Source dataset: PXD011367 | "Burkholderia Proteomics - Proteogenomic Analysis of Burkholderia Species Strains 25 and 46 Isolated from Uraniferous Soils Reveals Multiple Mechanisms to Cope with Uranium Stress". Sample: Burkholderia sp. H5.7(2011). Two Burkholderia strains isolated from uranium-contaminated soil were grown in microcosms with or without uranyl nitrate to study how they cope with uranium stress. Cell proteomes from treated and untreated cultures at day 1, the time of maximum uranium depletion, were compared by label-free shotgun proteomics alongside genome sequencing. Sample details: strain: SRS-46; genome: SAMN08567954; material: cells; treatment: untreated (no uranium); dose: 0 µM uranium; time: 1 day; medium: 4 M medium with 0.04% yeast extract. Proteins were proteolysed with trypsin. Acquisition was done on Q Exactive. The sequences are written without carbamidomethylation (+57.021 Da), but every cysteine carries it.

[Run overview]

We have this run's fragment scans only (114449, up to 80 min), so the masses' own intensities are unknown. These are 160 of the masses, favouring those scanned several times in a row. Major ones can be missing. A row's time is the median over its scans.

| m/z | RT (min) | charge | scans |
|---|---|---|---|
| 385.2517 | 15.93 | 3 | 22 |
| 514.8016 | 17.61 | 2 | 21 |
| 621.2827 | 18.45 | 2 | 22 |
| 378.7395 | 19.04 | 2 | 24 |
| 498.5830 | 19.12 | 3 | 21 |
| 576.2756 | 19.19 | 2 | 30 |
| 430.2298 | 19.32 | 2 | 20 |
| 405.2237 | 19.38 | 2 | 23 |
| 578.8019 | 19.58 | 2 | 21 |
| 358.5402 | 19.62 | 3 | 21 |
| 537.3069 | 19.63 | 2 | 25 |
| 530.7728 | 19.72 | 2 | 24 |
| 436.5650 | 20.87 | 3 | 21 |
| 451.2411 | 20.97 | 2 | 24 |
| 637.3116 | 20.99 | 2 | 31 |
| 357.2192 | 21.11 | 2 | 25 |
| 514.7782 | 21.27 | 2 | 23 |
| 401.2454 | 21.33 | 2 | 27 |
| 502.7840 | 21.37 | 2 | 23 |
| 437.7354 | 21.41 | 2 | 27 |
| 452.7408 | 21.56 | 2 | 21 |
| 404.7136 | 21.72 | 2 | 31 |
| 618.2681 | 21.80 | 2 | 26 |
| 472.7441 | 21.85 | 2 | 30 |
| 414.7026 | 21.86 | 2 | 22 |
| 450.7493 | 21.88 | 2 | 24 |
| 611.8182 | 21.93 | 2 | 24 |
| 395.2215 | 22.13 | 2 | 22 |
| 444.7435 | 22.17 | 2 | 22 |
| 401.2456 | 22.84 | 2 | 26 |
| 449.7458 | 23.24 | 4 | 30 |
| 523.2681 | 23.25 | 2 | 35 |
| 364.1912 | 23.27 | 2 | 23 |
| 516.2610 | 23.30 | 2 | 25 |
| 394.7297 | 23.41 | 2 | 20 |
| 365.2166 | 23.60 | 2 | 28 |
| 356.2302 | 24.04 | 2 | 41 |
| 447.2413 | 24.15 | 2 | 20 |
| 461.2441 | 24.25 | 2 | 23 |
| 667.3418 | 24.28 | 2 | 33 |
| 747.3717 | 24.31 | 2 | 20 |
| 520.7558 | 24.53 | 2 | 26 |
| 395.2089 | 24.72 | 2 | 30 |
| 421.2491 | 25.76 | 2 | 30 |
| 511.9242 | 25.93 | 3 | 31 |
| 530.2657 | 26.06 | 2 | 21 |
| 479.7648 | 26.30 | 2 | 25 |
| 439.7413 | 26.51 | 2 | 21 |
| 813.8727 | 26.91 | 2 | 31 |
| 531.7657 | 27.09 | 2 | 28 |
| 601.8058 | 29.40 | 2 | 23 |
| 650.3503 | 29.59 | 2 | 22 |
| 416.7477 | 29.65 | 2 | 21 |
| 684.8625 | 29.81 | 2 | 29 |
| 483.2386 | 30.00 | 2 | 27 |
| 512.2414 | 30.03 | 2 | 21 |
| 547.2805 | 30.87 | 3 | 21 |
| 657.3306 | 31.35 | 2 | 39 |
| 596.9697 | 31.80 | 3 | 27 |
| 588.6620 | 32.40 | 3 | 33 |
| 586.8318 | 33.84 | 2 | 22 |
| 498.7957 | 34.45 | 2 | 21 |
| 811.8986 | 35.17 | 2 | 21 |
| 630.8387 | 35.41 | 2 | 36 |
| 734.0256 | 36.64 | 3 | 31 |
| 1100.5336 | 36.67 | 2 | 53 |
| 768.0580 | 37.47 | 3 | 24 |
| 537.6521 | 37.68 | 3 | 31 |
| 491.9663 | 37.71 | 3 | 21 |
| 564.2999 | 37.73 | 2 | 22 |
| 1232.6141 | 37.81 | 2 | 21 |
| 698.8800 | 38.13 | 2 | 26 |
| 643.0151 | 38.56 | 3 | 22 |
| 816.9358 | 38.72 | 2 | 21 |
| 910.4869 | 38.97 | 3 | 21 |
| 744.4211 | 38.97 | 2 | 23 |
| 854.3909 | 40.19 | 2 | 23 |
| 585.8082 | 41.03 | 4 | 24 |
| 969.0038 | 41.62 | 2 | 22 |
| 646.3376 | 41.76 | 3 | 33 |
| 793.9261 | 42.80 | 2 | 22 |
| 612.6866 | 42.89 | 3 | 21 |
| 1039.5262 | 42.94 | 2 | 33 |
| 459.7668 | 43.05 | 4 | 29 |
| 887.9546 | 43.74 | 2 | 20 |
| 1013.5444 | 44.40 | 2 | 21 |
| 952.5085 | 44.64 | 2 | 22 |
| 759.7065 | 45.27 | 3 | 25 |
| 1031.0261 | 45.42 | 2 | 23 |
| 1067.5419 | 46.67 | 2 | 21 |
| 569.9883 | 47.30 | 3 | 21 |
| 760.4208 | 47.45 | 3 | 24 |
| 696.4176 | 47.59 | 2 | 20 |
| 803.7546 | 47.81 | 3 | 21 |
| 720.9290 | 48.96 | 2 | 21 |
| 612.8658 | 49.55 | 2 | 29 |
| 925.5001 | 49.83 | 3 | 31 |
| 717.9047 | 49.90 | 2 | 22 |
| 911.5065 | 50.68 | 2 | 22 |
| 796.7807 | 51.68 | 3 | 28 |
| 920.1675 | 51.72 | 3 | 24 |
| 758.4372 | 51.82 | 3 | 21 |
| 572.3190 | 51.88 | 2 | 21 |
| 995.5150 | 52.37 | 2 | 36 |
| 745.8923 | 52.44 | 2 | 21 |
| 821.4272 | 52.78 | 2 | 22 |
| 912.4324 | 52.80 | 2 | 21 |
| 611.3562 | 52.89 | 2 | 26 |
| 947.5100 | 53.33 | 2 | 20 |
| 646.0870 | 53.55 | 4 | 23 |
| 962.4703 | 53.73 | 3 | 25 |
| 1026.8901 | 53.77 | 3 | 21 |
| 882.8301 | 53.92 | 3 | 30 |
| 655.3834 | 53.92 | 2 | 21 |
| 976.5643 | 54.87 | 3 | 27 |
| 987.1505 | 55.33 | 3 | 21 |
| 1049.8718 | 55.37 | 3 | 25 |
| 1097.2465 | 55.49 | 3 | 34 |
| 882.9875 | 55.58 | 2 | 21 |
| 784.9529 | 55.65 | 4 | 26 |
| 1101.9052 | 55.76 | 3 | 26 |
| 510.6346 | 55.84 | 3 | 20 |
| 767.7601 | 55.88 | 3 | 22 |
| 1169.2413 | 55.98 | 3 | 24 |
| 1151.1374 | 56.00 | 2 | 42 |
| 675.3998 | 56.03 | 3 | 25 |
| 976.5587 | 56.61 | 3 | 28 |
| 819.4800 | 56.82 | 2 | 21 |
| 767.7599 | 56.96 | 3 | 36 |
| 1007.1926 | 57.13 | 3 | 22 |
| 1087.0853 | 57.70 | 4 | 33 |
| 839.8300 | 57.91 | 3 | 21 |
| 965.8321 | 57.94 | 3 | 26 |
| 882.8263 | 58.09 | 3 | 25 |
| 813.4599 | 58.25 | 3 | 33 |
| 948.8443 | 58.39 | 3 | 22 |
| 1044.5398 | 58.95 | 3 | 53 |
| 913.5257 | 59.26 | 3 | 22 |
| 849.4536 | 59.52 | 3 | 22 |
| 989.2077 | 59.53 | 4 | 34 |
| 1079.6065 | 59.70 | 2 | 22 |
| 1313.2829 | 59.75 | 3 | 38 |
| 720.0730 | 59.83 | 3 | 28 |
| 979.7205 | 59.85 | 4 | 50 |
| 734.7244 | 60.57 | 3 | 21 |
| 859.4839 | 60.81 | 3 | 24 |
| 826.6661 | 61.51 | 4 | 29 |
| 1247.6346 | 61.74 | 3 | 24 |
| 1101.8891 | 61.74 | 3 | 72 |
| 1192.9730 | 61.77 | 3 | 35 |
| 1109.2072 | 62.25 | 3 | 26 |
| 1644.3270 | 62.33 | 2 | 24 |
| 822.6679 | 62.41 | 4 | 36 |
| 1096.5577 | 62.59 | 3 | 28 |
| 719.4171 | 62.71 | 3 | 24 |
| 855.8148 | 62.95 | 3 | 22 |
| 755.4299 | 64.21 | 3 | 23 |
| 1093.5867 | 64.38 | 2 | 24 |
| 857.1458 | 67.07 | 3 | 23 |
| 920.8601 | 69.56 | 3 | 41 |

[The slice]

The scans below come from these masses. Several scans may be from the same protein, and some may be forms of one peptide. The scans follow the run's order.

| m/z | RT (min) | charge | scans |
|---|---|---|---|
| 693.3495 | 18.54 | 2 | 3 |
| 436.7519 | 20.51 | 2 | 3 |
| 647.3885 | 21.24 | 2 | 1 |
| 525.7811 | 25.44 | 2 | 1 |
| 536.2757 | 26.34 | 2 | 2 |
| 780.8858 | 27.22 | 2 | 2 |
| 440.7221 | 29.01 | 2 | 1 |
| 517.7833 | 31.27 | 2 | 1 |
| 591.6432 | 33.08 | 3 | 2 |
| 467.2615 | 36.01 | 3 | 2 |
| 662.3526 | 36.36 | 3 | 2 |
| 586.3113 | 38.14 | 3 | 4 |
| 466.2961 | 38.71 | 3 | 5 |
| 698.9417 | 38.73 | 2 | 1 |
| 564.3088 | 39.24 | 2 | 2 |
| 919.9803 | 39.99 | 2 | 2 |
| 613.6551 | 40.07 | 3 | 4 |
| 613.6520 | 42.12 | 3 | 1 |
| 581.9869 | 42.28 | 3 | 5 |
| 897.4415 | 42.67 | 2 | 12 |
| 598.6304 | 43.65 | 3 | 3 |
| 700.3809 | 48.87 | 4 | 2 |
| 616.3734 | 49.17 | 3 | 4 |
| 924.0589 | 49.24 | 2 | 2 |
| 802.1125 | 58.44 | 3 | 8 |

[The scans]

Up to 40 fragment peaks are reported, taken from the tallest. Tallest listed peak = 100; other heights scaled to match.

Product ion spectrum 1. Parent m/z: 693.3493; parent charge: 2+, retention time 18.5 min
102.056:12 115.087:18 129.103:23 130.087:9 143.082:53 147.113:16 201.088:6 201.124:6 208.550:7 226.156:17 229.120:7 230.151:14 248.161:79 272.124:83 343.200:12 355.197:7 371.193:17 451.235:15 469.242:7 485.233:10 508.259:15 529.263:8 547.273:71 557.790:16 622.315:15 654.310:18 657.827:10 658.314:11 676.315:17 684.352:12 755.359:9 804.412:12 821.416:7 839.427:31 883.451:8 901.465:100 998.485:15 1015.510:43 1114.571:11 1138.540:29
Peaks accounted for: 147.11 is y1, 248.16 is y2, 547.27 is y5, 676.32 is y6, 804.41 is y7, 901.47 is y8, 451.24 is y8++, 1015.51 is y9, 508.26 is y9++, 1114.57 is y10, 557.79 is y10++, 622.32 is y11++, 657.83 is y12++, 143.08 is b2, 272.12 is b3, 371.19 is b4, 485.23 is b5, 839.43 is b8, 1138.54 is b11, 129.10 is y1-H2O, 130.09 is y1-NH3, 230.15 is y2-H2O, 529.26 is y5-H2O, 658.31 is y6-H2O, 883.45 is y8-H2O, 998.49 is y9-NH3, 821.42 is b8-H2O, 115.09 is a2, 343.20 is a4, 684.35 is p-H2O++, 201.09 is int(AE), 201.12 is int(EV-CO), 226.16 is int(PK), 229.12 is int(EV), 355.20 is int(PKE), 469.24 is int(NPKE), 654.31 is int(PKEPSD), 102.06 is imm(E)
Peptide matches:
1. AAEVNPKEPSDTK (0.99)

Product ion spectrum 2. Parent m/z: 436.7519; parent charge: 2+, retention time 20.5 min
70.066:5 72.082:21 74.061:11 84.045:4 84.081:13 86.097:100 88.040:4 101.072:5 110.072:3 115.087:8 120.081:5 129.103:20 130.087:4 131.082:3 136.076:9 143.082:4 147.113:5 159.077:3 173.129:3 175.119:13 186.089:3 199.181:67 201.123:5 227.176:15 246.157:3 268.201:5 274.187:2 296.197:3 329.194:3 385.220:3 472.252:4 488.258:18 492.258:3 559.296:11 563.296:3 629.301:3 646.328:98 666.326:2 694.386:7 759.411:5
Peaks accounted for: 175.12 is y1, 246.16 is y2, 488.26 is y5, 559.30 is y6, 646.33 is y7, 759.41 is y8, 227.18 is b2, 629.30 is y7-NH3, 296.20 is b3-H2O, 199.18 is a2, 131.08 is int(SA-CO), 159.08 is int(SA), 173.13 is int(IS-CO), 186.09 is int(AN), 201.12 is int(IS), 86.10 is imm(L/I)
Peptide matches:
1. LISAGANAR (0.99)

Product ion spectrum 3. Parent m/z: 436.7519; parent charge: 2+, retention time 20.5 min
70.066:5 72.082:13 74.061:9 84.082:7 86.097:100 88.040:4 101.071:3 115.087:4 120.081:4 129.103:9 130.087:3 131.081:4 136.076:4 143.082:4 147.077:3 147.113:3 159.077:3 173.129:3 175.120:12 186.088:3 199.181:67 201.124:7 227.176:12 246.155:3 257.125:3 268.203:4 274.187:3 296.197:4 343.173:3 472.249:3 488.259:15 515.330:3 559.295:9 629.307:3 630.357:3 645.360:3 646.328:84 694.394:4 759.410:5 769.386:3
Same precursor as scan 2 and at about the same time. Recurring here: that scan's b2, y1, y2, y5, y6, y7 and y8.
Peaks accounted for: 175.12 is y1, 246.16 is y2, 488.26 is y5, 559.30 is y6, 646.33 is y7, 759.41 is y8, 227.18 is b2, 343.17 is y3-NH3, 629.31 is y7-NH3, 296.20 is b3-H2O, 199.18 is a2, 131.08 is int(SA-CO), 159.08 is int(SA), 173.13 is int(IS-CO), 186.09 is int(AN), 201.12 is int(IS), 257.13 is int(ANA), 86.10 is imm(L/I)
Peptide matches:
1. LISAGANAR (0.99)

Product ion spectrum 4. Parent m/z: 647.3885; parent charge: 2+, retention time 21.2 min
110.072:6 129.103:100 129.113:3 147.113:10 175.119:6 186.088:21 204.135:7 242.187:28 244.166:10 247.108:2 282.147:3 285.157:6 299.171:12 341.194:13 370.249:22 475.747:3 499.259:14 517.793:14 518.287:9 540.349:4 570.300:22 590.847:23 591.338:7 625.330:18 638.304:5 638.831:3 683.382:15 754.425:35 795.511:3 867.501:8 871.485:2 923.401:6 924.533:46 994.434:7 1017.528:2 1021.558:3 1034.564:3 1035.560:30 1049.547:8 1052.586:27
Peaks accounted for: 147.11 is y1, 204.14 is y2, 341.19 is y3, 499.26 is y5, 570.30 is y6, 683.38 is y7, 754.43 is y8, 867.50 is y9, 924.53 is y10, 1052.59 is y11, 590.85 is y12++, 242.19 is b2, 370.25 is b3, 540.35 is b5, 795.51 is b8, 129.10 is y1-H2O, 1034.56 is y11-H2O, 1035.56 is y11-NH3, 517.79 is y11-H2O++, 518.29 is y11-NH3++, 186.09 is int(QG), 299.17 is int(QGI), 110.07 is imm(H)
Peptide matches:
1. LKQGIAIAGTHGK (0.99)

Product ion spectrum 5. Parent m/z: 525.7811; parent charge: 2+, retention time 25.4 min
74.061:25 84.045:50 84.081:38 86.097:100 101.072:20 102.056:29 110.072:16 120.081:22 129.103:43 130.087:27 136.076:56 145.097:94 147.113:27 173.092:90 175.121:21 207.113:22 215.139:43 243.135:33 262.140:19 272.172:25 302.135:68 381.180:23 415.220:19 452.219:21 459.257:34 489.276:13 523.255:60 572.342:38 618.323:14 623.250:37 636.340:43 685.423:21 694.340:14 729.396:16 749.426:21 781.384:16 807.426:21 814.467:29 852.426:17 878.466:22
Peaks accounted for: 147.11 is y1, 381.18 is y3, 452.22 is y4, 523.26 is y5, 636.34 is y6, 749.43 is y7, 878.47 is y8, 173.09 is b2, 302.14 is b3, 415.22 is b4, 129.10 is y1-H2O, 130.09 is y1-NH3, 459.26 is y5-CH4SO, 572.34 is y6-CH4SO, 685.42 is y7-CH4SO, 814.47 is y8-CH4SO, 74.06 is a1, 145.10 is a2, 215.14 is int(EL-CO), 243.14 is int(EL), 84.05 is imm(E-H2O), 84.08 is imm(K-NH3), 86.10 is imm(L/I), 102.06 is imm(E)
Peptide matches:
1. TAELIAASM(+15.99)K (0.99)

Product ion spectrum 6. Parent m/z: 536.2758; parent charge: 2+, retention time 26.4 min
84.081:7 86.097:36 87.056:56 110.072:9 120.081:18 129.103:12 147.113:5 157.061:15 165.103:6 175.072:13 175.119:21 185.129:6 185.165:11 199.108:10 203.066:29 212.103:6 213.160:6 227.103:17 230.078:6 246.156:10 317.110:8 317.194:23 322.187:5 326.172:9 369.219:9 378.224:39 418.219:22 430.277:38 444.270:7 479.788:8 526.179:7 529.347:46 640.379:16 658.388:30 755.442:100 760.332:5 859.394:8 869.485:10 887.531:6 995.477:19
Peaks accounted for: 175.12 is y1, 246.16 is y2, 317.19 is y3, 430.28 is y4, 529.35 is y5, 658.39 is y6, 755.44 is y7, 378.22 is y7++, 869.49 is y8, 203.07 is b2, 317.11 is b3, 640.38 is y6-H2O, 369.22 is y7-H2O++, 526.18 is b5-NH3, 175.07 is a2, 185.13 is int(LA), 185.17 is int(VL-CO), 199.11 is int(PE-CO), 212.10 is int(NP), 213.16 is int(VL), 227.10 is int(PE), 230.08 is int(DN), 326.17 is int(PEV), 86.10 is imm(L/I), 87.06 is imm(N)
Peptide matches:
1. SDNPEVLAAR (0.99)

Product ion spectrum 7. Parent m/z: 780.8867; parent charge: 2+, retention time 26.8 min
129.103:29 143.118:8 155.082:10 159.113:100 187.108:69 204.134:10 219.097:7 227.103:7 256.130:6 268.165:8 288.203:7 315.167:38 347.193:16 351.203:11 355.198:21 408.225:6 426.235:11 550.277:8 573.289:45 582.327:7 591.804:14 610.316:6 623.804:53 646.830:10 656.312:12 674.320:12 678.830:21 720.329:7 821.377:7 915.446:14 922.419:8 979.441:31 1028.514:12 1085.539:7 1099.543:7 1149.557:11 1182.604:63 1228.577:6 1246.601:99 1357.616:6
Peaks accounted for: 219.10 is y2, 347.19 is y3, 573.29 is y5, 720.33 is y6, 821.38 is y7, 922.42 is y8, 979.44 is y9, 1149.56 is y11, 1246.60 is y12, 623.80 is y12++, 187.11 is b2, 315.17 is b3, 582.33 is b6, 1085.54 is b11, 915.45 is y9-CH4SO, 1182.60 is y12-CH4SO, 591.80 is y12-CH4SO++, 678.83 is y13-H2O++, 159.11 is a2, 155.08 is int(PG), 227.10 is int(PE), 268.17 is int(PGL), 355.20 is int(PEK), 426.24 is int(PEKA)
Peptide matches:
1. SVQPGLGTTM(+15.99)PEKAE (0.99)

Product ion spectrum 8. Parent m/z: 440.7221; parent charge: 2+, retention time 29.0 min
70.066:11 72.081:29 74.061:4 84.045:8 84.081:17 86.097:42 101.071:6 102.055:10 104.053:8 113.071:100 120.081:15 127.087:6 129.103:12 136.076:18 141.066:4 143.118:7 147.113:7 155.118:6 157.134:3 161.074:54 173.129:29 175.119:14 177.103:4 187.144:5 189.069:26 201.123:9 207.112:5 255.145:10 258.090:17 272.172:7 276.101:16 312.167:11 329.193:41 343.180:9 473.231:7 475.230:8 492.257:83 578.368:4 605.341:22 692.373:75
Peaks accounted for: 175.12 is y1, 272.17 is y2, 329.19 is y3, 492.26 is y4, 605.34 is y5, 692.37 is y6, 189.07 is b2, 276.10 is b3, 255.15 is y2-NH3, 312.17 is y3-NH3, 475.23 is y4-NH3, 258.09 is b3-H2O, 161.07 is a2, 173.13 is int(SL-CO), 201.12 is int(SL), 70.07 is imm(P), 86.10 is imm(L/I), 104.05 is imm(M), 136.08 is imm(Y)
Peptide matches:
1. GMSLYGPR (0.99)

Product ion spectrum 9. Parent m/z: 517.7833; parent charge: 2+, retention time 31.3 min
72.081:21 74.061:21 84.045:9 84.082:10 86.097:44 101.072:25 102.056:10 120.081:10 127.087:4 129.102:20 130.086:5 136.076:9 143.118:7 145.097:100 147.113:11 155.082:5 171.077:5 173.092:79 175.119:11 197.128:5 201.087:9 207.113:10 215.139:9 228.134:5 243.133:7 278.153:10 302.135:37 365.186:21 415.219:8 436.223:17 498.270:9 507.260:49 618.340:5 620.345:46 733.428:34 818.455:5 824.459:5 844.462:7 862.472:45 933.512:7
Against scan 5, the neutral mass is about 16.00 Da lighter. The peaks in common include that scan's b2, b3, b4 and y1. Shifted by that mass: scan 5's y3 to 365.19, y4 to 436.22, y5 to 507.26, y6 to 620.35, y7 to 733.43.
Peaks accounted for: 147.11 is y1, 278.15 is y2, 365.19 is y3, 436.22 is y4, 507.26 is y5, 620.35 is y6, 733.43 is y7, 862.47 is y8, 933.51 is y9, 173.09 is b2, 302.14 is b3, 415.22 is b4, 129.10 is y1-H2O, 130.09 is y1-NH3, 844.46 is y8-H2O, 155.08 is b2-H2O, 74.06 is a1, 145.10 is a2, 201.09 is int(AE), 215.14 is int(EL-CO), 243.13 is int(EL), 84.05 is imm(E-H2O), 84.08 is imm(K-NH3), 86.10 is imm(L/I), 102.06 is imm(E)
Peptide matches:
1. TAELIAASMK (0.99)

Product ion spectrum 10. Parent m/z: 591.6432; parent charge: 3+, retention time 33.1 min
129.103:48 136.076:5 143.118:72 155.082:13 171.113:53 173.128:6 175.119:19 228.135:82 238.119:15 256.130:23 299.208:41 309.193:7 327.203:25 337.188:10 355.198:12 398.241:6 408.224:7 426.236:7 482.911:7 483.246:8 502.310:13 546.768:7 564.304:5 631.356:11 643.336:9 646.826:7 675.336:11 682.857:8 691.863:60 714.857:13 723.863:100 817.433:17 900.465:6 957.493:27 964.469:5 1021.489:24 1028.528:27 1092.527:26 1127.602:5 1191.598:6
Peaks accounted for: 175.12 is y1, 502.31 is y4, 631.36 is y5, 817.43 is y6, 964.47 is y7, 1021.49 is y8, 1092.53 is y9, 546.77 is y9++, 1191.60 is y10, 646.83 is y11++, 675.34 is y12++, 723.86 is y13++, 171.11 is b2, 228.14 is b3, 327.20 is b4, 900.47 is y7-CH4SO, 957.49 is y8-CH4SO, 1028.53 is y9-CH4SO, 1127.60 is y10-CH4SO, 643.34 is y12-CH4SO++, 691.86 is y13-CH4SO++, 714.86 is y13-H2O++, 309.19 is b4-H2O, 143.12 is a2, 299.21 is a4, 155.08 is int(PG), 238.12 is int(PGT-H2O), 256.13 is int(PGT), 355.20 is int(VPGT), 426.24 is int(PGTVA)
Peptide matches:
1. AVGVPGTVAGM(+15.99)WEAQKR (0.99)

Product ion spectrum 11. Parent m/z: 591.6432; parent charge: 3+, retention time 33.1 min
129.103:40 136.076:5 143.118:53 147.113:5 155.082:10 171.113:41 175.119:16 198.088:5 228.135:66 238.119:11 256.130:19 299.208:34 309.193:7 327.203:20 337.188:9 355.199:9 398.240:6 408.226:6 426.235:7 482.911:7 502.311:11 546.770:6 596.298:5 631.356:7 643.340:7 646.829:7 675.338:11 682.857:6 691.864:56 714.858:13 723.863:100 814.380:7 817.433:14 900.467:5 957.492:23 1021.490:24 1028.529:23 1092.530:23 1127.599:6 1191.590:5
Same precursor as scan 10 and at about the same time. The peaks in common include that scan's y6, y8, y9, y9++, y10, y11++, y12++ and y13++.
Peaks accounted for: 175.12 is y1, 502.31 is y4, 631.36 is y5, 817.43 is y6, 1021.49 is y8, 1092.53 is y9, 546.77 is y9++, 1191.59 is y10, 596.30 is y10++, 646.83 is y11++, 675.34 is y12++, 723.86 is y13++, 171.11 is b2, 228.14 is b3, 327.20 is b4, 900.47 is y7-CH4SO, 957.49 is y8-CH4SO, 1028.53 is y9-CH4SO, 1127.60 is y10-CH4SO, 643.34 is y12-CH4SO++, 691.86 is y13-CH4SO++, 714.86 is y13-H2O++, 309.19 is b4-H2O, 143.12 is a2, 299.21 is a4, 155.08 is int(PG), 238.12 is int(PGT-H2O), 256.13 is int(PGT), 355.20 is int(VPGT), 426.24 is int(PGTVA)
Peptide matches:
1. AVGVPGTVAGM(+15.99)WEAQKR (0.99)

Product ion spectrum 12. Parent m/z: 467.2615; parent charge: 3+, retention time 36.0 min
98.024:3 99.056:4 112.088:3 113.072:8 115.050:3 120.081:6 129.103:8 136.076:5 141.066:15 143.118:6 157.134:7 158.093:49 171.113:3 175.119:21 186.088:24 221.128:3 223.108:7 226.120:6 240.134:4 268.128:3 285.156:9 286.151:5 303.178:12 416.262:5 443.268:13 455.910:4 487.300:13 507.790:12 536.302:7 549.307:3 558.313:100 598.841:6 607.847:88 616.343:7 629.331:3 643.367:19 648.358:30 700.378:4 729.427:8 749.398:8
Peaks accounted for: 175.12 is y1, 303.18 is y3, 416.26 is y4, 487.30 is y5, 616.34 is y6, 729.43 is y7, 443.27 is y8++, 507.79 is y9++, 558.31 is y10++, 607.85 is y11++, 643.37 is y12++, 186.09 is b2, 285.16 is b3, 549.31 is b10++, 286.15 is y3-NH3, 598.84 is y11-H2O++, 268.13 is b3-NH3, 158.09 is a2, 143.12 is int(AV-CO), 171.11 is int(AV), 112.09 is imm(R-NH3)
Peptide matches:
1. NAVTERLEALGAR (0.99)

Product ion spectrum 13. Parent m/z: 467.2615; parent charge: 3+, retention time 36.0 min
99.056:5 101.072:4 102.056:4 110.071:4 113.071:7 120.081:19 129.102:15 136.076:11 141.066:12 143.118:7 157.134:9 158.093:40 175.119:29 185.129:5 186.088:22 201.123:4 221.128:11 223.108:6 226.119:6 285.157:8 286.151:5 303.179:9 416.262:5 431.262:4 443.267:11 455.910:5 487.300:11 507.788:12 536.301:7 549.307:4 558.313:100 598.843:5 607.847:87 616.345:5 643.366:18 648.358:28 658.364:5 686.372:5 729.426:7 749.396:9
Same precursor as scan 12 and at about the same time. The peaks in common include that scan's y5, y6, y7, y8++, y9++, y10++, y11++ and y12++.
Peaks accounted for: 175.12 is y1, 303.18 is y3, 416.26 is y4, 487.30 is y5, 616.35 is y6, 729.43 is y7, 443.27 is y8++, 507.79 is y9++, 558.31 is y10++, 607.85 is y11++, 643.37 is y12++, 186.09 is b2, 285.16 is b3, 549.31 is b10++, 286.15 is y3-NH3, 598.84 is y11-H2O++, 158.09 is a2, 157.13 is int(AL-CO), 185.13 is int(AL), 201.12 is int(VT), 102.06 is imm(E)
Peptide matches:
1. NAVTERLEALGAR (0.99)

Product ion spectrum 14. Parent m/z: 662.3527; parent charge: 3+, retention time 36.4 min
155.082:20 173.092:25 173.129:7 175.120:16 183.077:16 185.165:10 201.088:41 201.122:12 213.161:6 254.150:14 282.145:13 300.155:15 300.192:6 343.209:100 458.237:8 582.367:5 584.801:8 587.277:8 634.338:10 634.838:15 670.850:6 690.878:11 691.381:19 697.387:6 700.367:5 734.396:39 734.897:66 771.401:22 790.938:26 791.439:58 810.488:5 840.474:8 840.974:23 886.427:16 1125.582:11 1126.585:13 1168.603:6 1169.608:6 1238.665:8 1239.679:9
Peaks accounted for: none
Peptide matches: no reliable match

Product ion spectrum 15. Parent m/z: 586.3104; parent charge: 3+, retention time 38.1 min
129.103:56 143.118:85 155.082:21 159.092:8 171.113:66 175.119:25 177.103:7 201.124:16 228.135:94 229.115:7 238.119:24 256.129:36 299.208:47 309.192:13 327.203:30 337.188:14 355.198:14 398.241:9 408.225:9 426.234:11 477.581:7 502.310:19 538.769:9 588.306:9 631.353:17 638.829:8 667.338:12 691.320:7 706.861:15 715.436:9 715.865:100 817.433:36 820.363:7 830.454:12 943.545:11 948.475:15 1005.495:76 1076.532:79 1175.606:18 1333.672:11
Relative to scan 10, this peptide measures about 16.00 Da lighter. Recurring here: that scan's b2, b3, b4, y1, y4, y5 and y6. Shifted by that mass, divided by the ion's charge: scan 10's y7 to 948.48, y8 to 1005.50, y9 to 1076.53, y9++ to 538.77, y10 to 1175.61.
Peaks accounted for: 175.12 is y1, 502.31 is y4, 631.35 is y5, 817.43 is y6, 948.48 is y7, 1005.50 is y8, 1076.53 is y9, 538.77 is y9++, 1175.61 is y10, 588.31 is y10++, 638.83 is y11++, 1333.67 is y12, 667.34 is y12++, 715.87 is y13++, 171.11 is b2, 228.14 is b3, 327.20 is b4, 706.86 is y13-H2O++, 309.19 is b4-H2O, 143.12 is a2, 299.21 is a4, 155.08 is int(PG), 201.12 is int(TV), 238.12 is int(PGT-H2O), 256.13 is int(PGT), 355.20 is int(VPGT), 426.23 is int(PGTVA), 159.09 is imm(W)
Peptide matches:
1. AVGVPGTVAGMWEAQKR (0.99)

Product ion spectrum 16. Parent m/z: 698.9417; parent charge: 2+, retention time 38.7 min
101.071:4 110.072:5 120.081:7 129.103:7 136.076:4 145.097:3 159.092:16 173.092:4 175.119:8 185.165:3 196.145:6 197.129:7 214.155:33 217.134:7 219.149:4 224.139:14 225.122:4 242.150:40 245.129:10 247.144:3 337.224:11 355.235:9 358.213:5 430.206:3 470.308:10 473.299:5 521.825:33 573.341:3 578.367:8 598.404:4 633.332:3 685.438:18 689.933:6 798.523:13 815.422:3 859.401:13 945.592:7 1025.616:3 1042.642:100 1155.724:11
Peaks accounted for: 175.12 is y1, 470.31 is y4, 598.40 is y5, 685.44 is y6, 798.52 is y7, 945.59 is y8, 473.30 is y8++, 1042.64 is y9, 521.83 is y9++, 1155.72 is y10, 578.37 is y10++, 242.15 is b2, 355.24 is b3, 1025.62 is y9-NH3, 224.14 is b2-H2O, 225.12 is b2-NH3, 337.22 is b3-H2O, 101.07 is a1, 214.16 is a2, 689.93 is p-H2O++, 197.13 is int(PV), 217.13 is int(PF-CO), 245.13 is int(PF), 358.21 is int(IPF), 573.34 is int(PFISK), 120.08 is imm(F)
Peptide matches:
1. QIIPFISKPVVR (0.99)

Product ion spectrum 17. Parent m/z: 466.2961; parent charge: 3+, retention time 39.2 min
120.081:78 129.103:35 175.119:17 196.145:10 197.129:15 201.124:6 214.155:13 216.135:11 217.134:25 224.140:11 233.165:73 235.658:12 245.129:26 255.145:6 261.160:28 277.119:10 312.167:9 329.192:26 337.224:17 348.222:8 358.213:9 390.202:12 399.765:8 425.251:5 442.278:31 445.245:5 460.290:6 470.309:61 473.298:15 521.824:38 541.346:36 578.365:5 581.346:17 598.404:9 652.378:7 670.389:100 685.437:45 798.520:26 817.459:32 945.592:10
The same neutral mass as scan 16, in a different charge state and at about the same time. Recurring here: scan 16's y4, y5, y6, y7, y8, y8++, y9++ and y10++.
Peaks accounted for: 175.12 is y1, 470.31 is y4, 235.66 is y4++, 598.40 is y5, 685.44 is y6, 798.52 is y7, 399.77 is y7++, 945.59 is y8, 473.30 is y8++, 521.82 is y9++, 348.22 is y9+++, 578.37 is y10++, 224.14 is b2-H2O, 337.22 is b3-H2O, 581.35 is b5-H2O, 214.16 is a2, 460.29 is p-H2O+++, 197.13 is int(PV), 201.12 is int(IS), 216.14 is int(SK), 217.13 is int(PF-CO), 233.17 is int(FI-CO), 245.13 is int(PF), 261.16 is int(FI), 358.21 is int(IPF), 445.25 is int(PFIS), 670.39 is int(PFISKP), 120.08 is imm(F)
Peptide matches:
1. QIIPFISKPVVR (0.99)

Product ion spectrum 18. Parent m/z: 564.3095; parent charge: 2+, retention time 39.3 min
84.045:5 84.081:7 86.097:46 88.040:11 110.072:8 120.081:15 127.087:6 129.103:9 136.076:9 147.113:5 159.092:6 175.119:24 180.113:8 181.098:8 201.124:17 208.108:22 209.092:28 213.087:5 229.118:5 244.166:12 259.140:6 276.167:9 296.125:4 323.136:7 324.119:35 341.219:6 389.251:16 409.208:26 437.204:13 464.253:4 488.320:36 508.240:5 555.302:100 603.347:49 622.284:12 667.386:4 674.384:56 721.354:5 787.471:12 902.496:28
Peaks accounted for: 175.12 is y1, 276.17 is y2, 389.25 is y3, 488.32 is y4, 603.35 is y5, 674.38 is y6, 787.47 is y7, 902.50 is y8, 259.14 is y2-NH3, 208.11 is b2-H2O, 209.09 is b2-NH3, 323.14 is b3-H2O, 324.12 is b3-NH3, 437.20 is b4-NH3, 508.24 is b5-NH3, 622.28 is b6-H2O, 721.35 is b7-H2O, 555.30 is p-H2O++, 201.12 is int(DL-CO), 213.09 is int(PD), 229.12 is int(DL), 84.05 is imm(Q-NH3), 86.10 is imm(L/I), 88.04 is imm(D)
Peptide matches:
1. QPDLADVLTR (0.99)

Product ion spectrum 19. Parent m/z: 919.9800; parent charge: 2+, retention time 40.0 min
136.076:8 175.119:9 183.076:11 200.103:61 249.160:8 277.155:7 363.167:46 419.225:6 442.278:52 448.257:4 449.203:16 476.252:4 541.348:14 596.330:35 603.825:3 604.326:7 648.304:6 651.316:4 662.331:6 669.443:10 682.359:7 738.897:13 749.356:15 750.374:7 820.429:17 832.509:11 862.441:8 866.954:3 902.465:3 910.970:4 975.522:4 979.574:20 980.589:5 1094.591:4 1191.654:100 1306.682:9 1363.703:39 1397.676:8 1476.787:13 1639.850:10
Peaks accounted for: 175.12 is y1, 442.28 is y4, 541.35 is y5, 669.44 is y6, 832.51 is y7, 979.57 is y8, 1191.65 is y10, 596.33 is y10++, 1306.68 is y11, 1363.70 is y12, 682.36 is y12++, 1476.79 is y13, 738.90 is y13++, 1639.85 is y14, 820.43 is y14++, 200.10 is b2, 363.17 is b3, 476.25 is b4, 648.30 is b6, 1397.68 is b12, 183.08 is b2-NH3, 448.26 is a4, 910.97 is p-H2O++, 249.16 is int(YL-CO), 277.16 is int(YL), 449.20 is int(YLGD), 651.32 is int(PDFYK), 136.08 is imm(Y)
Peptide matches:
1. AQYLGDPDFYKVPVAR (0.99)

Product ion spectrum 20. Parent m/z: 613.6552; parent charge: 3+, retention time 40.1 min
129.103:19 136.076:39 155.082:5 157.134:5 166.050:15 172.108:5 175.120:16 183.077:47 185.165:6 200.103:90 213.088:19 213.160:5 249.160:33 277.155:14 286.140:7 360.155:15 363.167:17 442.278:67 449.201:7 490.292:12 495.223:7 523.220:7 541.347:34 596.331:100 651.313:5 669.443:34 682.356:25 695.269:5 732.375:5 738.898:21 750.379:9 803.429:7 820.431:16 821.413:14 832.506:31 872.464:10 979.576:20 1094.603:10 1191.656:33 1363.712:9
The same neutral mass as scan 19, at another charge and at about the same time. The peaks in common include scan 19's y7, y8, y10, y10++, y12, y12++, y13++ and y14++.
Peaks accounted for: 175.12 is y1, 442.28 is y4, 541.35 is y5, 669.44 is y6, 832.51 is y7, 979.58 is y8, 490.29 is y8++, 1094.60 is y9, 1191.66 is y10, 596.33 is y10++, 1363.71 is y12, 682.36 is y12++, 738.90 is y13++, 820.43 is y14++, 200.10 is b2, 363.17 is b3, 183.08 is b2-NH3, 172.11 is a2, 213.09 is int(DP), 249.16 is int(YL-CO), 277.16 is int(YL), 286.14 is int(LGD), 360.16 is int(PDF), 523.22 is int(PDFY), 651.31 is int(PDFYK), 750.38 is int(PDFYKV), 136.08 is imm(Y)
Peptide matches:
1. AQYLGDPDFYKVPVAR (0.99)

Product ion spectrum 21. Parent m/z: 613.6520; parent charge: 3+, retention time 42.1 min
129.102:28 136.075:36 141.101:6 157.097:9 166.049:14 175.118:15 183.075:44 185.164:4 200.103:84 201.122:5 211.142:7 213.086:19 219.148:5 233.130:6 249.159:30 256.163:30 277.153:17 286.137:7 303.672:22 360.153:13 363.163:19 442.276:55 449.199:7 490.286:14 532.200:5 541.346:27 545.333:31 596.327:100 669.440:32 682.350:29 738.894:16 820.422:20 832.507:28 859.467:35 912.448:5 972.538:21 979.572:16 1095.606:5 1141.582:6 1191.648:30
Same precursor as scan 20, but 2 min later. Shared peaks include scan 20's y7, y8, y8++, y10, y10++, y12++, y13++ and y14++.
Peaks accounted for: 175.12 is y1, 442.28 is y4, 541.35 is y5, 669.44 is y6, 832.51 is y7, 979.57 is y8, 490.29 is y8++, 1191.65 is y10, 596.33 is y10++, 682.35 is y12++, 738.89 is y13++, 820.42 is y14++, 200.10 is b2, 363.16 is b3, 183.08 is b2-NH3, 213.09 is int(DP), 249.16 is int(YL-CO), 277.15 is int(YL), 286.14 is int(LGD), 360.15 is int(PDF), 449.20 is int(YLGD), 136.08 is imm(Y)
Peptide matches:
1. AQYLGDPDFYKVPVAR (0.99)

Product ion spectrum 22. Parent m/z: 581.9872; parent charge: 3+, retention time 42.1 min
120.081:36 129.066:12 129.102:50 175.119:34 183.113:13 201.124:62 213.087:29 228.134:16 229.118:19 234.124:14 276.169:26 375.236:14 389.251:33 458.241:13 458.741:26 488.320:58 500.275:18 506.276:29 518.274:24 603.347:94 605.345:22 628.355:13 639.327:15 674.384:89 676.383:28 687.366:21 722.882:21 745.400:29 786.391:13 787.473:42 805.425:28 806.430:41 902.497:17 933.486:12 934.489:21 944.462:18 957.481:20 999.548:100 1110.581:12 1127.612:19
Compared with scan 18, this peptide measures about 616.34 Da heavier. The peaks in common include that scan's y1, y2, y3, y4, y5, y6, y7 and y8.
Peaks accounted for: 175.12 is y1, 276.17 is y2, 389.25 is y3, 488.32 is y4, 603.35 is y5, 674.38 is y6, 787.47 is y7, 902.50 is y8, 999.55 is y9, 500.28 is y9++, 1127.61 is y10, 628.36 is y11++, 506.28 is y13+++, 129.07 is b2, 228.13 is b3, 745.40 is b7, 957.48 is b9, 1110.58 is y10-NH3, 201.12 is int(DL-CO), 213.09 is int(PD), 229.12 is int(DL), 518.27 is int(NFKQ), 120.08 is imm(F)
Peptide matches:
1. AGVNFKQPDLADVLTR (0.99)

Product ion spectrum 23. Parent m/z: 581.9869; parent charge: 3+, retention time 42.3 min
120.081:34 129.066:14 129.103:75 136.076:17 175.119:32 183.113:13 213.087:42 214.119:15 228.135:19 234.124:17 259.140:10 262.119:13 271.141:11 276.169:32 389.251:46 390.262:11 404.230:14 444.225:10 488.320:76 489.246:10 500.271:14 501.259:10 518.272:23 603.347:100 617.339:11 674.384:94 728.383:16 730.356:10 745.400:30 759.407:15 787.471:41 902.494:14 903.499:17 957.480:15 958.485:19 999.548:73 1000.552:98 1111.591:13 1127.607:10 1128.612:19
Same precursor as scan 22 and at about the same time. Recurring here: that scan's y3, y4, y5, y6, y7, y8, y9 and y10.
Peaks accounted for: 175.12 is y1, 276.17 is y2, 389.25 is y3, 488.32 is y4, 603.35 is y5, 674.38 is y6, 787.47 is y7, 902.49 is y8, 999.55 is y9, 1127.61 is y10, 129.07 is b2, 228.14 is b3, 489.25 is b5, 617.34 is b6, 745.40 is b7, 957.48 is b9, 259.14 is y2-NH3, 213.09 is int(PD), 214.12 is int(VN), 234.12 is int(NF-CO), 262.12 is int(NF), 271.14 is int(GVN), 404.23 is int(FKQ), 518.27 is int(NFKQ), 120.08 is imm(F)
Peptide matches:
1. AGVNFKQPDLADVLTR (0.99)

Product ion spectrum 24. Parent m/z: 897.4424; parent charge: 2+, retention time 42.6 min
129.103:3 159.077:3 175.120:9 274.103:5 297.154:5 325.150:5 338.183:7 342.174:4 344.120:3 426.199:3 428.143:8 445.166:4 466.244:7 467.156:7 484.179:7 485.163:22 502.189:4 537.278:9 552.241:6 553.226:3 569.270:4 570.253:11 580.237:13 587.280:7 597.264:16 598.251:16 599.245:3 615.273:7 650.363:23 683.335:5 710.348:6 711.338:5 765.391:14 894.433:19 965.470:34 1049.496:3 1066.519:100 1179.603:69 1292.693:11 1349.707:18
Peaks accounted for: 175.12 is y1, 338.18 is y2, 466.24 is y3, 537.28 is y4, 650.36 is y5, 765.39 is y6, 894.43 is y7, 965.47 is y8, 1066.52 is y9, 1179.60 is y10, 1292.69 is y11, 1349.71 is y12, 159.08 is b2, 274.10 is b3, 445.17 is b5, 502.19 is b6, 615.27 is b7, 1049.50 is y9-NH3, 428.14 is b5-NH3, 484.18 is b6-H2O, 485.16 is b6-NH3, 597.26 is b7-H2O, 598.25 is b7-NH3, 710.35 is b8-H2O, 711.34 is b8-NH3, 587.28 is a7, 344.12 is int(GDGN)
Peptide matches:
1. TGDGNGLITAEDLAQYR (0.99)

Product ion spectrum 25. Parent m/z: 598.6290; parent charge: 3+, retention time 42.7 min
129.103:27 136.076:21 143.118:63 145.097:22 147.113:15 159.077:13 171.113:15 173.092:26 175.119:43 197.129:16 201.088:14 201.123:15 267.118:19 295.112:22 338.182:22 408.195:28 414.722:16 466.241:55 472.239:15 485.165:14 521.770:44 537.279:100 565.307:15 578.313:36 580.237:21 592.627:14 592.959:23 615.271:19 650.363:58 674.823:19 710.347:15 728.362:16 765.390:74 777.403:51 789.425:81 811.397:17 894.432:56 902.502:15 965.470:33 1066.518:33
The same neutral mass as scan 24, at another charge and at about the same time. Recurring here: that scan's y2, y3, y4, y5, y6, y7, y8 and y9.
Peaks accounted for: 175.12 is y1, 338.18 is y2, 466.24 is y3, 537.28 is y4, 650.36 is y5, 765.39 is y6, 894.43 is y7, 965.47 is y8, 1066.52 is y9, 159.08 is b2, 615.27 is b7, 728.36 is b8, 485.17 is b6-NH3, 710.35 is b8-H2O, 811.40 is b9-H2O, 592.63 is p-H2O+++, 143.12 is int(GL-CO), 145.10 is int(TA-CO), 171.11 is int(GL), 173.09 is int(TA), 201.09 is int(AE), 136.08 is imm(Y), 592.96 is p-H2O+++ isotope
Peptide matches:
1. TGDGNGLITAEDLAQYR (0.99)

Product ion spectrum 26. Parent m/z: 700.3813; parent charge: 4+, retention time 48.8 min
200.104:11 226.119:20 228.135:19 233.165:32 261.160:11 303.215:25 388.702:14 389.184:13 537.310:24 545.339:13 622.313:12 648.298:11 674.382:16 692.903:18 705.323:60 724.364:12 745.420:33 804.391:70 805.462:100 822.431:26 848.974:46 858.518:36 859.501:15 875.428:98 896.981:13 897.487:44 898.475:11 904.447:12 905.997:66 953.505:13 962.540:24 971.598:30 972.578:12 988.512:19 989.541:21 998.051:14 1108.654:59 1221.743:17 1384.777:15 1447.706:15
Peaks accounted for: 303.22 is y2, 545.34 is y4, 674.38 is y5, 745.42 is y6, 858.52 is y7, 971.60 is y8, 1108.65 is y9, 1221.74 is y10, 1384.78 is y11, 692.90 is y11++, 805.46 is y13++, 537.31 is y13+++, 848.97 is y14++, 906.00 is y15++, 962.54 is y16++, 998.05 is y17++, 648.30 is b5, 705.32 is b6, 804.39 is b7, 875.43 is b8, 988.51 is b9, 896.98 is y15-H2O++, 897.49 is y15-NH3++, 989.54 is y17-NH3++, 226.12 is int(PQ), 228.14 is int(LN), 389.18 is int(PQY)
Peptide matches:
1. KQDFEGVALNSPQYIHLIAEIEKR (0.99)

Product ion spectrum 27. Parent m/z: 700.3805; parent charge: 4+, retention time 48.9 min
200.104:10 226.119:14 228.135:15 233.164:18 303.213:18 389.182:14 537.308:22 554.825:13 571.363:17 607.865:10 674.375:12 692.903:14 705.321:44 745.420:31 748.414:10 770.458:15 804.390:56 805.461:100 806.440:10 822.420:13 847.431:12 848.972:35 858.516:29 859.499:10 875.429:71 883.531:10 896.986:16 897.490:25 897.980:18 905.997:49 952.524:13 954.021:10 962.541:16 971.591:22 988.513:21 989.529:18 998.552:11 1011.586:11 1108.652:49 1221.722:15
Same precursor as scan 26 and at about the same time. Recurring here: scan 26's y9, y10, y11++, y13++, y13+++, y14++, y15++ and y16++.
Peaks accounted for: 303.21 is y2, 674.38 is y5, 745.42 is y6, 858.52 is y7, 971.59 is y8, 1108.65 is y9, 554.83 is y9++, 1221.72 is y10, 692.90 is y11++, 805.46 is y13++, 537.31 is y13+++, 848.97 is y14++, 906.00 is y15++, 962.54 is y16++, 705.32 is b6, 804.39 is b7, 875.43 is b8, 988.51 is b9, 748.41 is y12-NH3++, 896.99 is y15-H2O++, 897.49 is y15-NH3++, 954.02 is y16-NH3++, 847.43 is a8, 226.12 is int(PQ), 228.14 is int(LN), 389.18 is int(PQY)
Peptide matches:
1. KQDFEGVALNSPQYIHLIAEIEKR (0.99)

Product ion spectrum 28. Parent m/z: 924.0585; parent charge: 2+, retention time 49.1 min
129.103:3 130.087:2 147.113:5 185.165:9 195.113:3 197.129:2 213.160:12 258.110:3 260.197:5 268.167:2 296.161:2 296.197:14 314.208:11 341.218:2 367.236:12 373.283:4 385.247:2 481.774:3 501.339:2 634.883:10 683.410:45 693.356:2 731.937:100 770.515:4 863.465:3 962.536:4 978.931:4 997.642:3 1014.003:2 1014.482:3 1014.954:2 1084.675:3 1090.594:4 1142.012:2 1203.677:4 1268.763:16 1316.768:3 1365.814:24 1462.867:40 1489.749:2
Peaks accounted for: 147.11 is y1, 260.20 is y2, 373.28 is y3, 501.34 is y4, 770.52 is y7, 997.64 is y10, 1084.68 is y11, 1268.76 is y13, 634.88 is y13++, 1365.81 is y14, 683.41 is y14++, 1462.87 is y15, 731.94 is y15++, 213.16 is b2, 314.21 is b3, 385.25 is b4, 129.10 is y1-H2O, 130.09 is y1-NH3, 296.20 is b3-H2O, 367.24 is b4-H2O, 185.17 is a2, 195.11 is int(PP), 341.22 is int(LVQ)
Peptide matches:
1. VITAPPPSSGGIGLVQLLK (0.99)

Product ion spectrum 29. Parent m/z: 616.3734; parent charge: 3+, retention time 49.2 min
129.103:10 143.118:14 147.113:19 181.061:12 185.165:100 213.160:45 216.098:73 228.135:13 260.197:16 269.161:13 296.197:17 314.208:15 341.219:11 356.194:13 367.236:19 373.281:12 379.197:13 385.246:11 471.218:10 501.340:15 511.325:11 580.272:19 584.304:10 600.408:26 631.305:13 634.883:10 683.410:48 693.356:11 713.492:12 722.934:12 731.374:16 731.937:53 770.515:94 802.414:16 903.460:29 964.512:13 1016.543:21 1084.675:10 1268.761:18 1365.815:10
Same neutral mass as scan 28, in a different charge state and at about the same time. Shared peaks include scan 28's y4, y7, y11, y13, y13++, y14, y14++ and y15++.
Peaks accounted for: 147.11 is y1, 260.20 is y2, 373.28 is y3, 501.34 is y4, 600.41 is y5, 713.49 is y6, 770.52 is y7, 1084.68 is y11, 1268.76 is y13, 634.88 is y13++, 1365.82 is y14, 683.41 is y14++, 731.94 is y15++, 213.16 is b2, 314.21 is b3, 385.25 is b4, 964.51 is b11, 129.10 is y1-H2O, 722.93 is y15-H2O++, 296.20 is b3-H2O, 367.24 is b4-H2O, 185.17 is a2, 228.14 is int(VQ), 341.22 is int(LVQ), 379.20 is int(PPPS)
Peptide matches:
1. VITAPPPSSGGIGLVQLLK (0.99)

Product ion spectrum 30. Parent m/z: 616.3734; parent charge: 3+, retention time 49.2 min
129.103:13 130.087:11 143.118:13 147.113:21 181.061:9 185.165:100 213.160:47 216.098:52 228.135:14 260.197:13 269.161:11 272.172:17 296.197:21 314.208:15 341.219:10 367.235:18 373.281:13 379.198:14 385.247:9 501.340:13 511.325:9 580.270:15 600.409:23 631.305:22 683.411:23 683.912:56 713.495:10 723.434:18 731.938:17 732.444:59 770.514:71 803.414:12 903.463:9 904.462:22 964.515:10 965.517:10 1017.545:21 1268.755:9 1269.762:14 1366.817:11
Same precursor as scan 29 and at about the same time. Shared peaks include that scan's y3, y4, y5, y6, y7, y13, y14++ and y15++.
Peaks accounted for: 147.11 is y1, 260.20 is y2, 373.28 is y3, 501.34 is y4, 600.41 is y5, 713.50 is y6, 770.51 is y7, 1268.76 is y13, 683.41 is y14++, 731.94 is y15++, 213.16 is b2, 314.21 is b3, 385.25 is b4, 964.52 is b11, 129.10 is y1-H2O, 130.09 is y1-NH3, 296.20 is b3-H2O, 367.24 is b4-H2O, 185.17 is a2, 228.14 is int(VQ), 341.22 is int(LVQ), 379.20 is int(PPPS), 965.52 is b11 isotope
Peptide matches:
1. VITAPPPSSGGIGLVQLLK (0.99)

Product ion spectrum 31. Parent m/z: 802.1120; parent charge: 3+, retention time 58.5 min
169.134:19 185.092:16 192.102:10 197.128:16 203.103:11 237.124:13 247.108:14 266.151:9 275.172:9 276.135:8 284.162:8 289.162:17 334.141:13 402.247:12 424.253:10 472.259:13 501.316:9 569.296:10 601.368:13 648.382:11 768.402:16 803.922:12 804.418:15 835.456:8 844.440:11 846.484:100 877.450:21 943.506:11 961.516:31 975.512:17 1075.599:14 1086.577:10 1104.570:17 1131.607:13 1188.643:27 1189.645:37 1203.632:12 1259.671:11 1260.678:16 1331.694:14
Peaks accounted for: 289.16 is y3, 402.25 is y4, 501.32 is y5, 648.38 is y6, 846.48 is y8, 1131.61 is y11, 1188.64 is y12, 1259.67 is y13, 203.10 is b2, 961.52 is b10, 472.26 is y9-H2O++, 185.09 is b2-H2O, 844.44 is b9-H2O, 943.51 is b10-H2O, 1189.65 is y12 isotope, 1260.68 is y13 isotope
Peptide matches:
1. TTTTSLVASVLAAGGLDPTFVIGGR (0.90)

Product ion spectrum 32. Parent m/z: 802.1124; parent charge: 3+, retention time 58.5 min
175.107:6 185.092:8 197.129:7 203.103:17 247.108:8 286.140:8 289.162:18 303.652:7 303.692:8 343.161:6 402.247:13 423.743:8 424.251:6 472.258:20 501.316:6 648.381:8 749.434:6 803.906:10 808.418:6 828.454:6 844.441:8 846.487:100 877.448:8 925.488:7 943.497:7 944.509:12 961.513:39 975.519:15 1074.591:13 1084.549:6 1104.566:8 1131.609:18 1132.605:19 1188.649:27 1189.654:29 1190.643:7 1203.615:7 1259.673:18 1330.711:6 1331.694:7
Same precursor as scan 31 and at about the same time. Shared peaks include scan 31's y3, y4, y5, y6, y8, y11, y12 and y13.
Peaks accounted for: 289.16 is y3, 402.25 is y4, 501.32 is y5, 648.38 is y6, 749.43 is y7, 846.49 is y8, 423.74 is y8++, 1131.61 is y11, 1188.65 is y12, 1259.67 is y13, 203.10 is b2, 961.51 is b10, 1074.59 is b11, 1330.71 is b15, 472.26 is y9-H2O++, 185.09 is b2-H2O, 286.14 is b3-H2O, 844.44 is b9-H2O, 943.50 is b10-H2O, 175.11 is a2, 343.16 is int(GGLD), 1132.61 is y11 isotope, 1189.65 is y12 isotope
Peptide matches:
1. TTTTSLVASVLAAGGLDPTFVIGGR (0.99)

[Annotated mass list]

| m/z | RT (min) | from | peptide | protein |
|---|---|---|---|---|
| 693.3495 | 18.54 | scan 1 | AAEVNPKEPSDTK | Glutathione hydrolase proenzyme (A0AAW3MPZ8) |
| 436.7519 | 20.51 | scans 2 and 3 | LISAGANAR | murC |
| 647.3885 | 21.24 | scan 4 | LKQGIAIAGTHGK | murC |
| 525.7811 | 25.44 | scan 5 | TAELIAASM(+15.99)K | Glutathione hydrolase proenzyme (A0AAW3MPZ8) |
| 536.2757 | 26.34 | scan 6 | SDNPEVLAAR | murC |
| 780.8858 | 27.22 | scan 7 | SVQPGLGTTM(+15.99)PEKAE | a variant or close relative of Glutathione hydrolase proenzyme (A0AAW3MPZ8) |
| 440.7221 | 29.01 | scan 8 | GMSLYGPR | Glutathione hydrolase proenzyme (A0AAW3MPZ8) |
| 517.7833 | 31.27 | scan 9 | TAELIAASMK | Glutathione hydrolase proenzyme (A0AAW3MPZ8) |
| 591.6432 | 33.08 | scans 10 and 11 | AVGVPGTVAGM(+15.99)WEAQKR | Glutathione hydrolase proenzyme (A0AAW3MPZ8) |
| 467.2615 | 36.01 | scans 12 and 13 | NAVTERLEALGAR | murC |
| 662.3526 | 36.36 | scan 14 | unlabelled | - |
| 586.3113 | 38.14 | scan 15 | AVGVPGTVAGMWEAQKR | Glutathione hydrolase proenzyme (A0AAW3MPZ8) |
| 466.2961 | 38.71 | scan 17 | QIIPFISKPVVR | murC |
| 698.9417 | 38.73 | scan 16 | QIIPFISKPVVR | murC |
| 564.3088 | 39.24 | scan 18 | QPDLADVLTR | Glutathione hydrolase proenzyme (A0AAW3MPZ8) |
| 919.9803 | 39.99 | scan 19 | AQYLGDPDFYKVPVAR | Glutathione hydrolase proenzyme (A0AAW3MPZ8) |
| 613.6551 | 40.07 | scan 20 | AQYLGDPDFYKVPVAR | Glutathione hydrolase proenzyme (A0AAW3MPZ8) |
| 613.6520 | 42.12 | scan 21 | AQYLGDPDFYKVPVAR | Glutathione hydrolase proenzyme (A0AAW3MPZ8) |
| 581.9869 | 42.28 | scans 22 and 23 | AGVNFKQPDLADVLTR | Glutathione hydrolase proenzyme (A0AAW3MPZ8) |
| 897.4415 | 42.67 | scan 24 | TGDGNGLITAEDLAQYR | a variant or close relative of Glutathione hydrolase proenzyme (A0AAW3MPZ8) |
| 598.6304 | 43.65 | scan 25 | TGDGNGLITAEDLAQYR | a variant or close relative of Glutathione hydrolase proenzyme (A0AAW3MPZ8) |
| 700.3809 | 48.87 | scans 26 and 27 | KQDFEGVALNSPQYIHLIAEIEKR | Glutathione hydrolase proenzyme (A0AAW3MPZ8) |
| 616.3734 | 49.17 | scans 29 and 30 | VITAPPPSSGGIGLVQLLK | Glutathione hydrolase proenzyme (A0AAW3MPZ8) |
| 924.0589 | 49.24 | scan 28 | VITAPPPSSGGIGLVQLLK | Glutathione hydrolase proenzyme (A0AAW3MPZ8) |
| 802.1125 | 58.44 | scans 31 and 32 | TTTTSLVASVLAAGGLDPTFVIGGR | murC |

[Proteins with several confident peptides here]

- Scans 1, 5, 7, 8, 9, 10, 11, 15, 18, 19, 20, 21, 22, 23, 24, 25, 26, 27, 28, 29 and 30: 11 peptides of Glutathione hydrolase proenzyme (WJ96_08095, A0AAW3MPZ8, Burkholderia ubonensis) or of its close relatives.
- Scans 2, 3, 4, 6, 12, 13, 16, 17, 31 and 32: 6 peptides of UDP-N-acetylmuramate--L-alanine ligase (murC, A0A1R1JG00, Burkholderia ubonensis). These scans cover residues 40-52, 76-85, 104-150 and 224-235 of its 465 residues.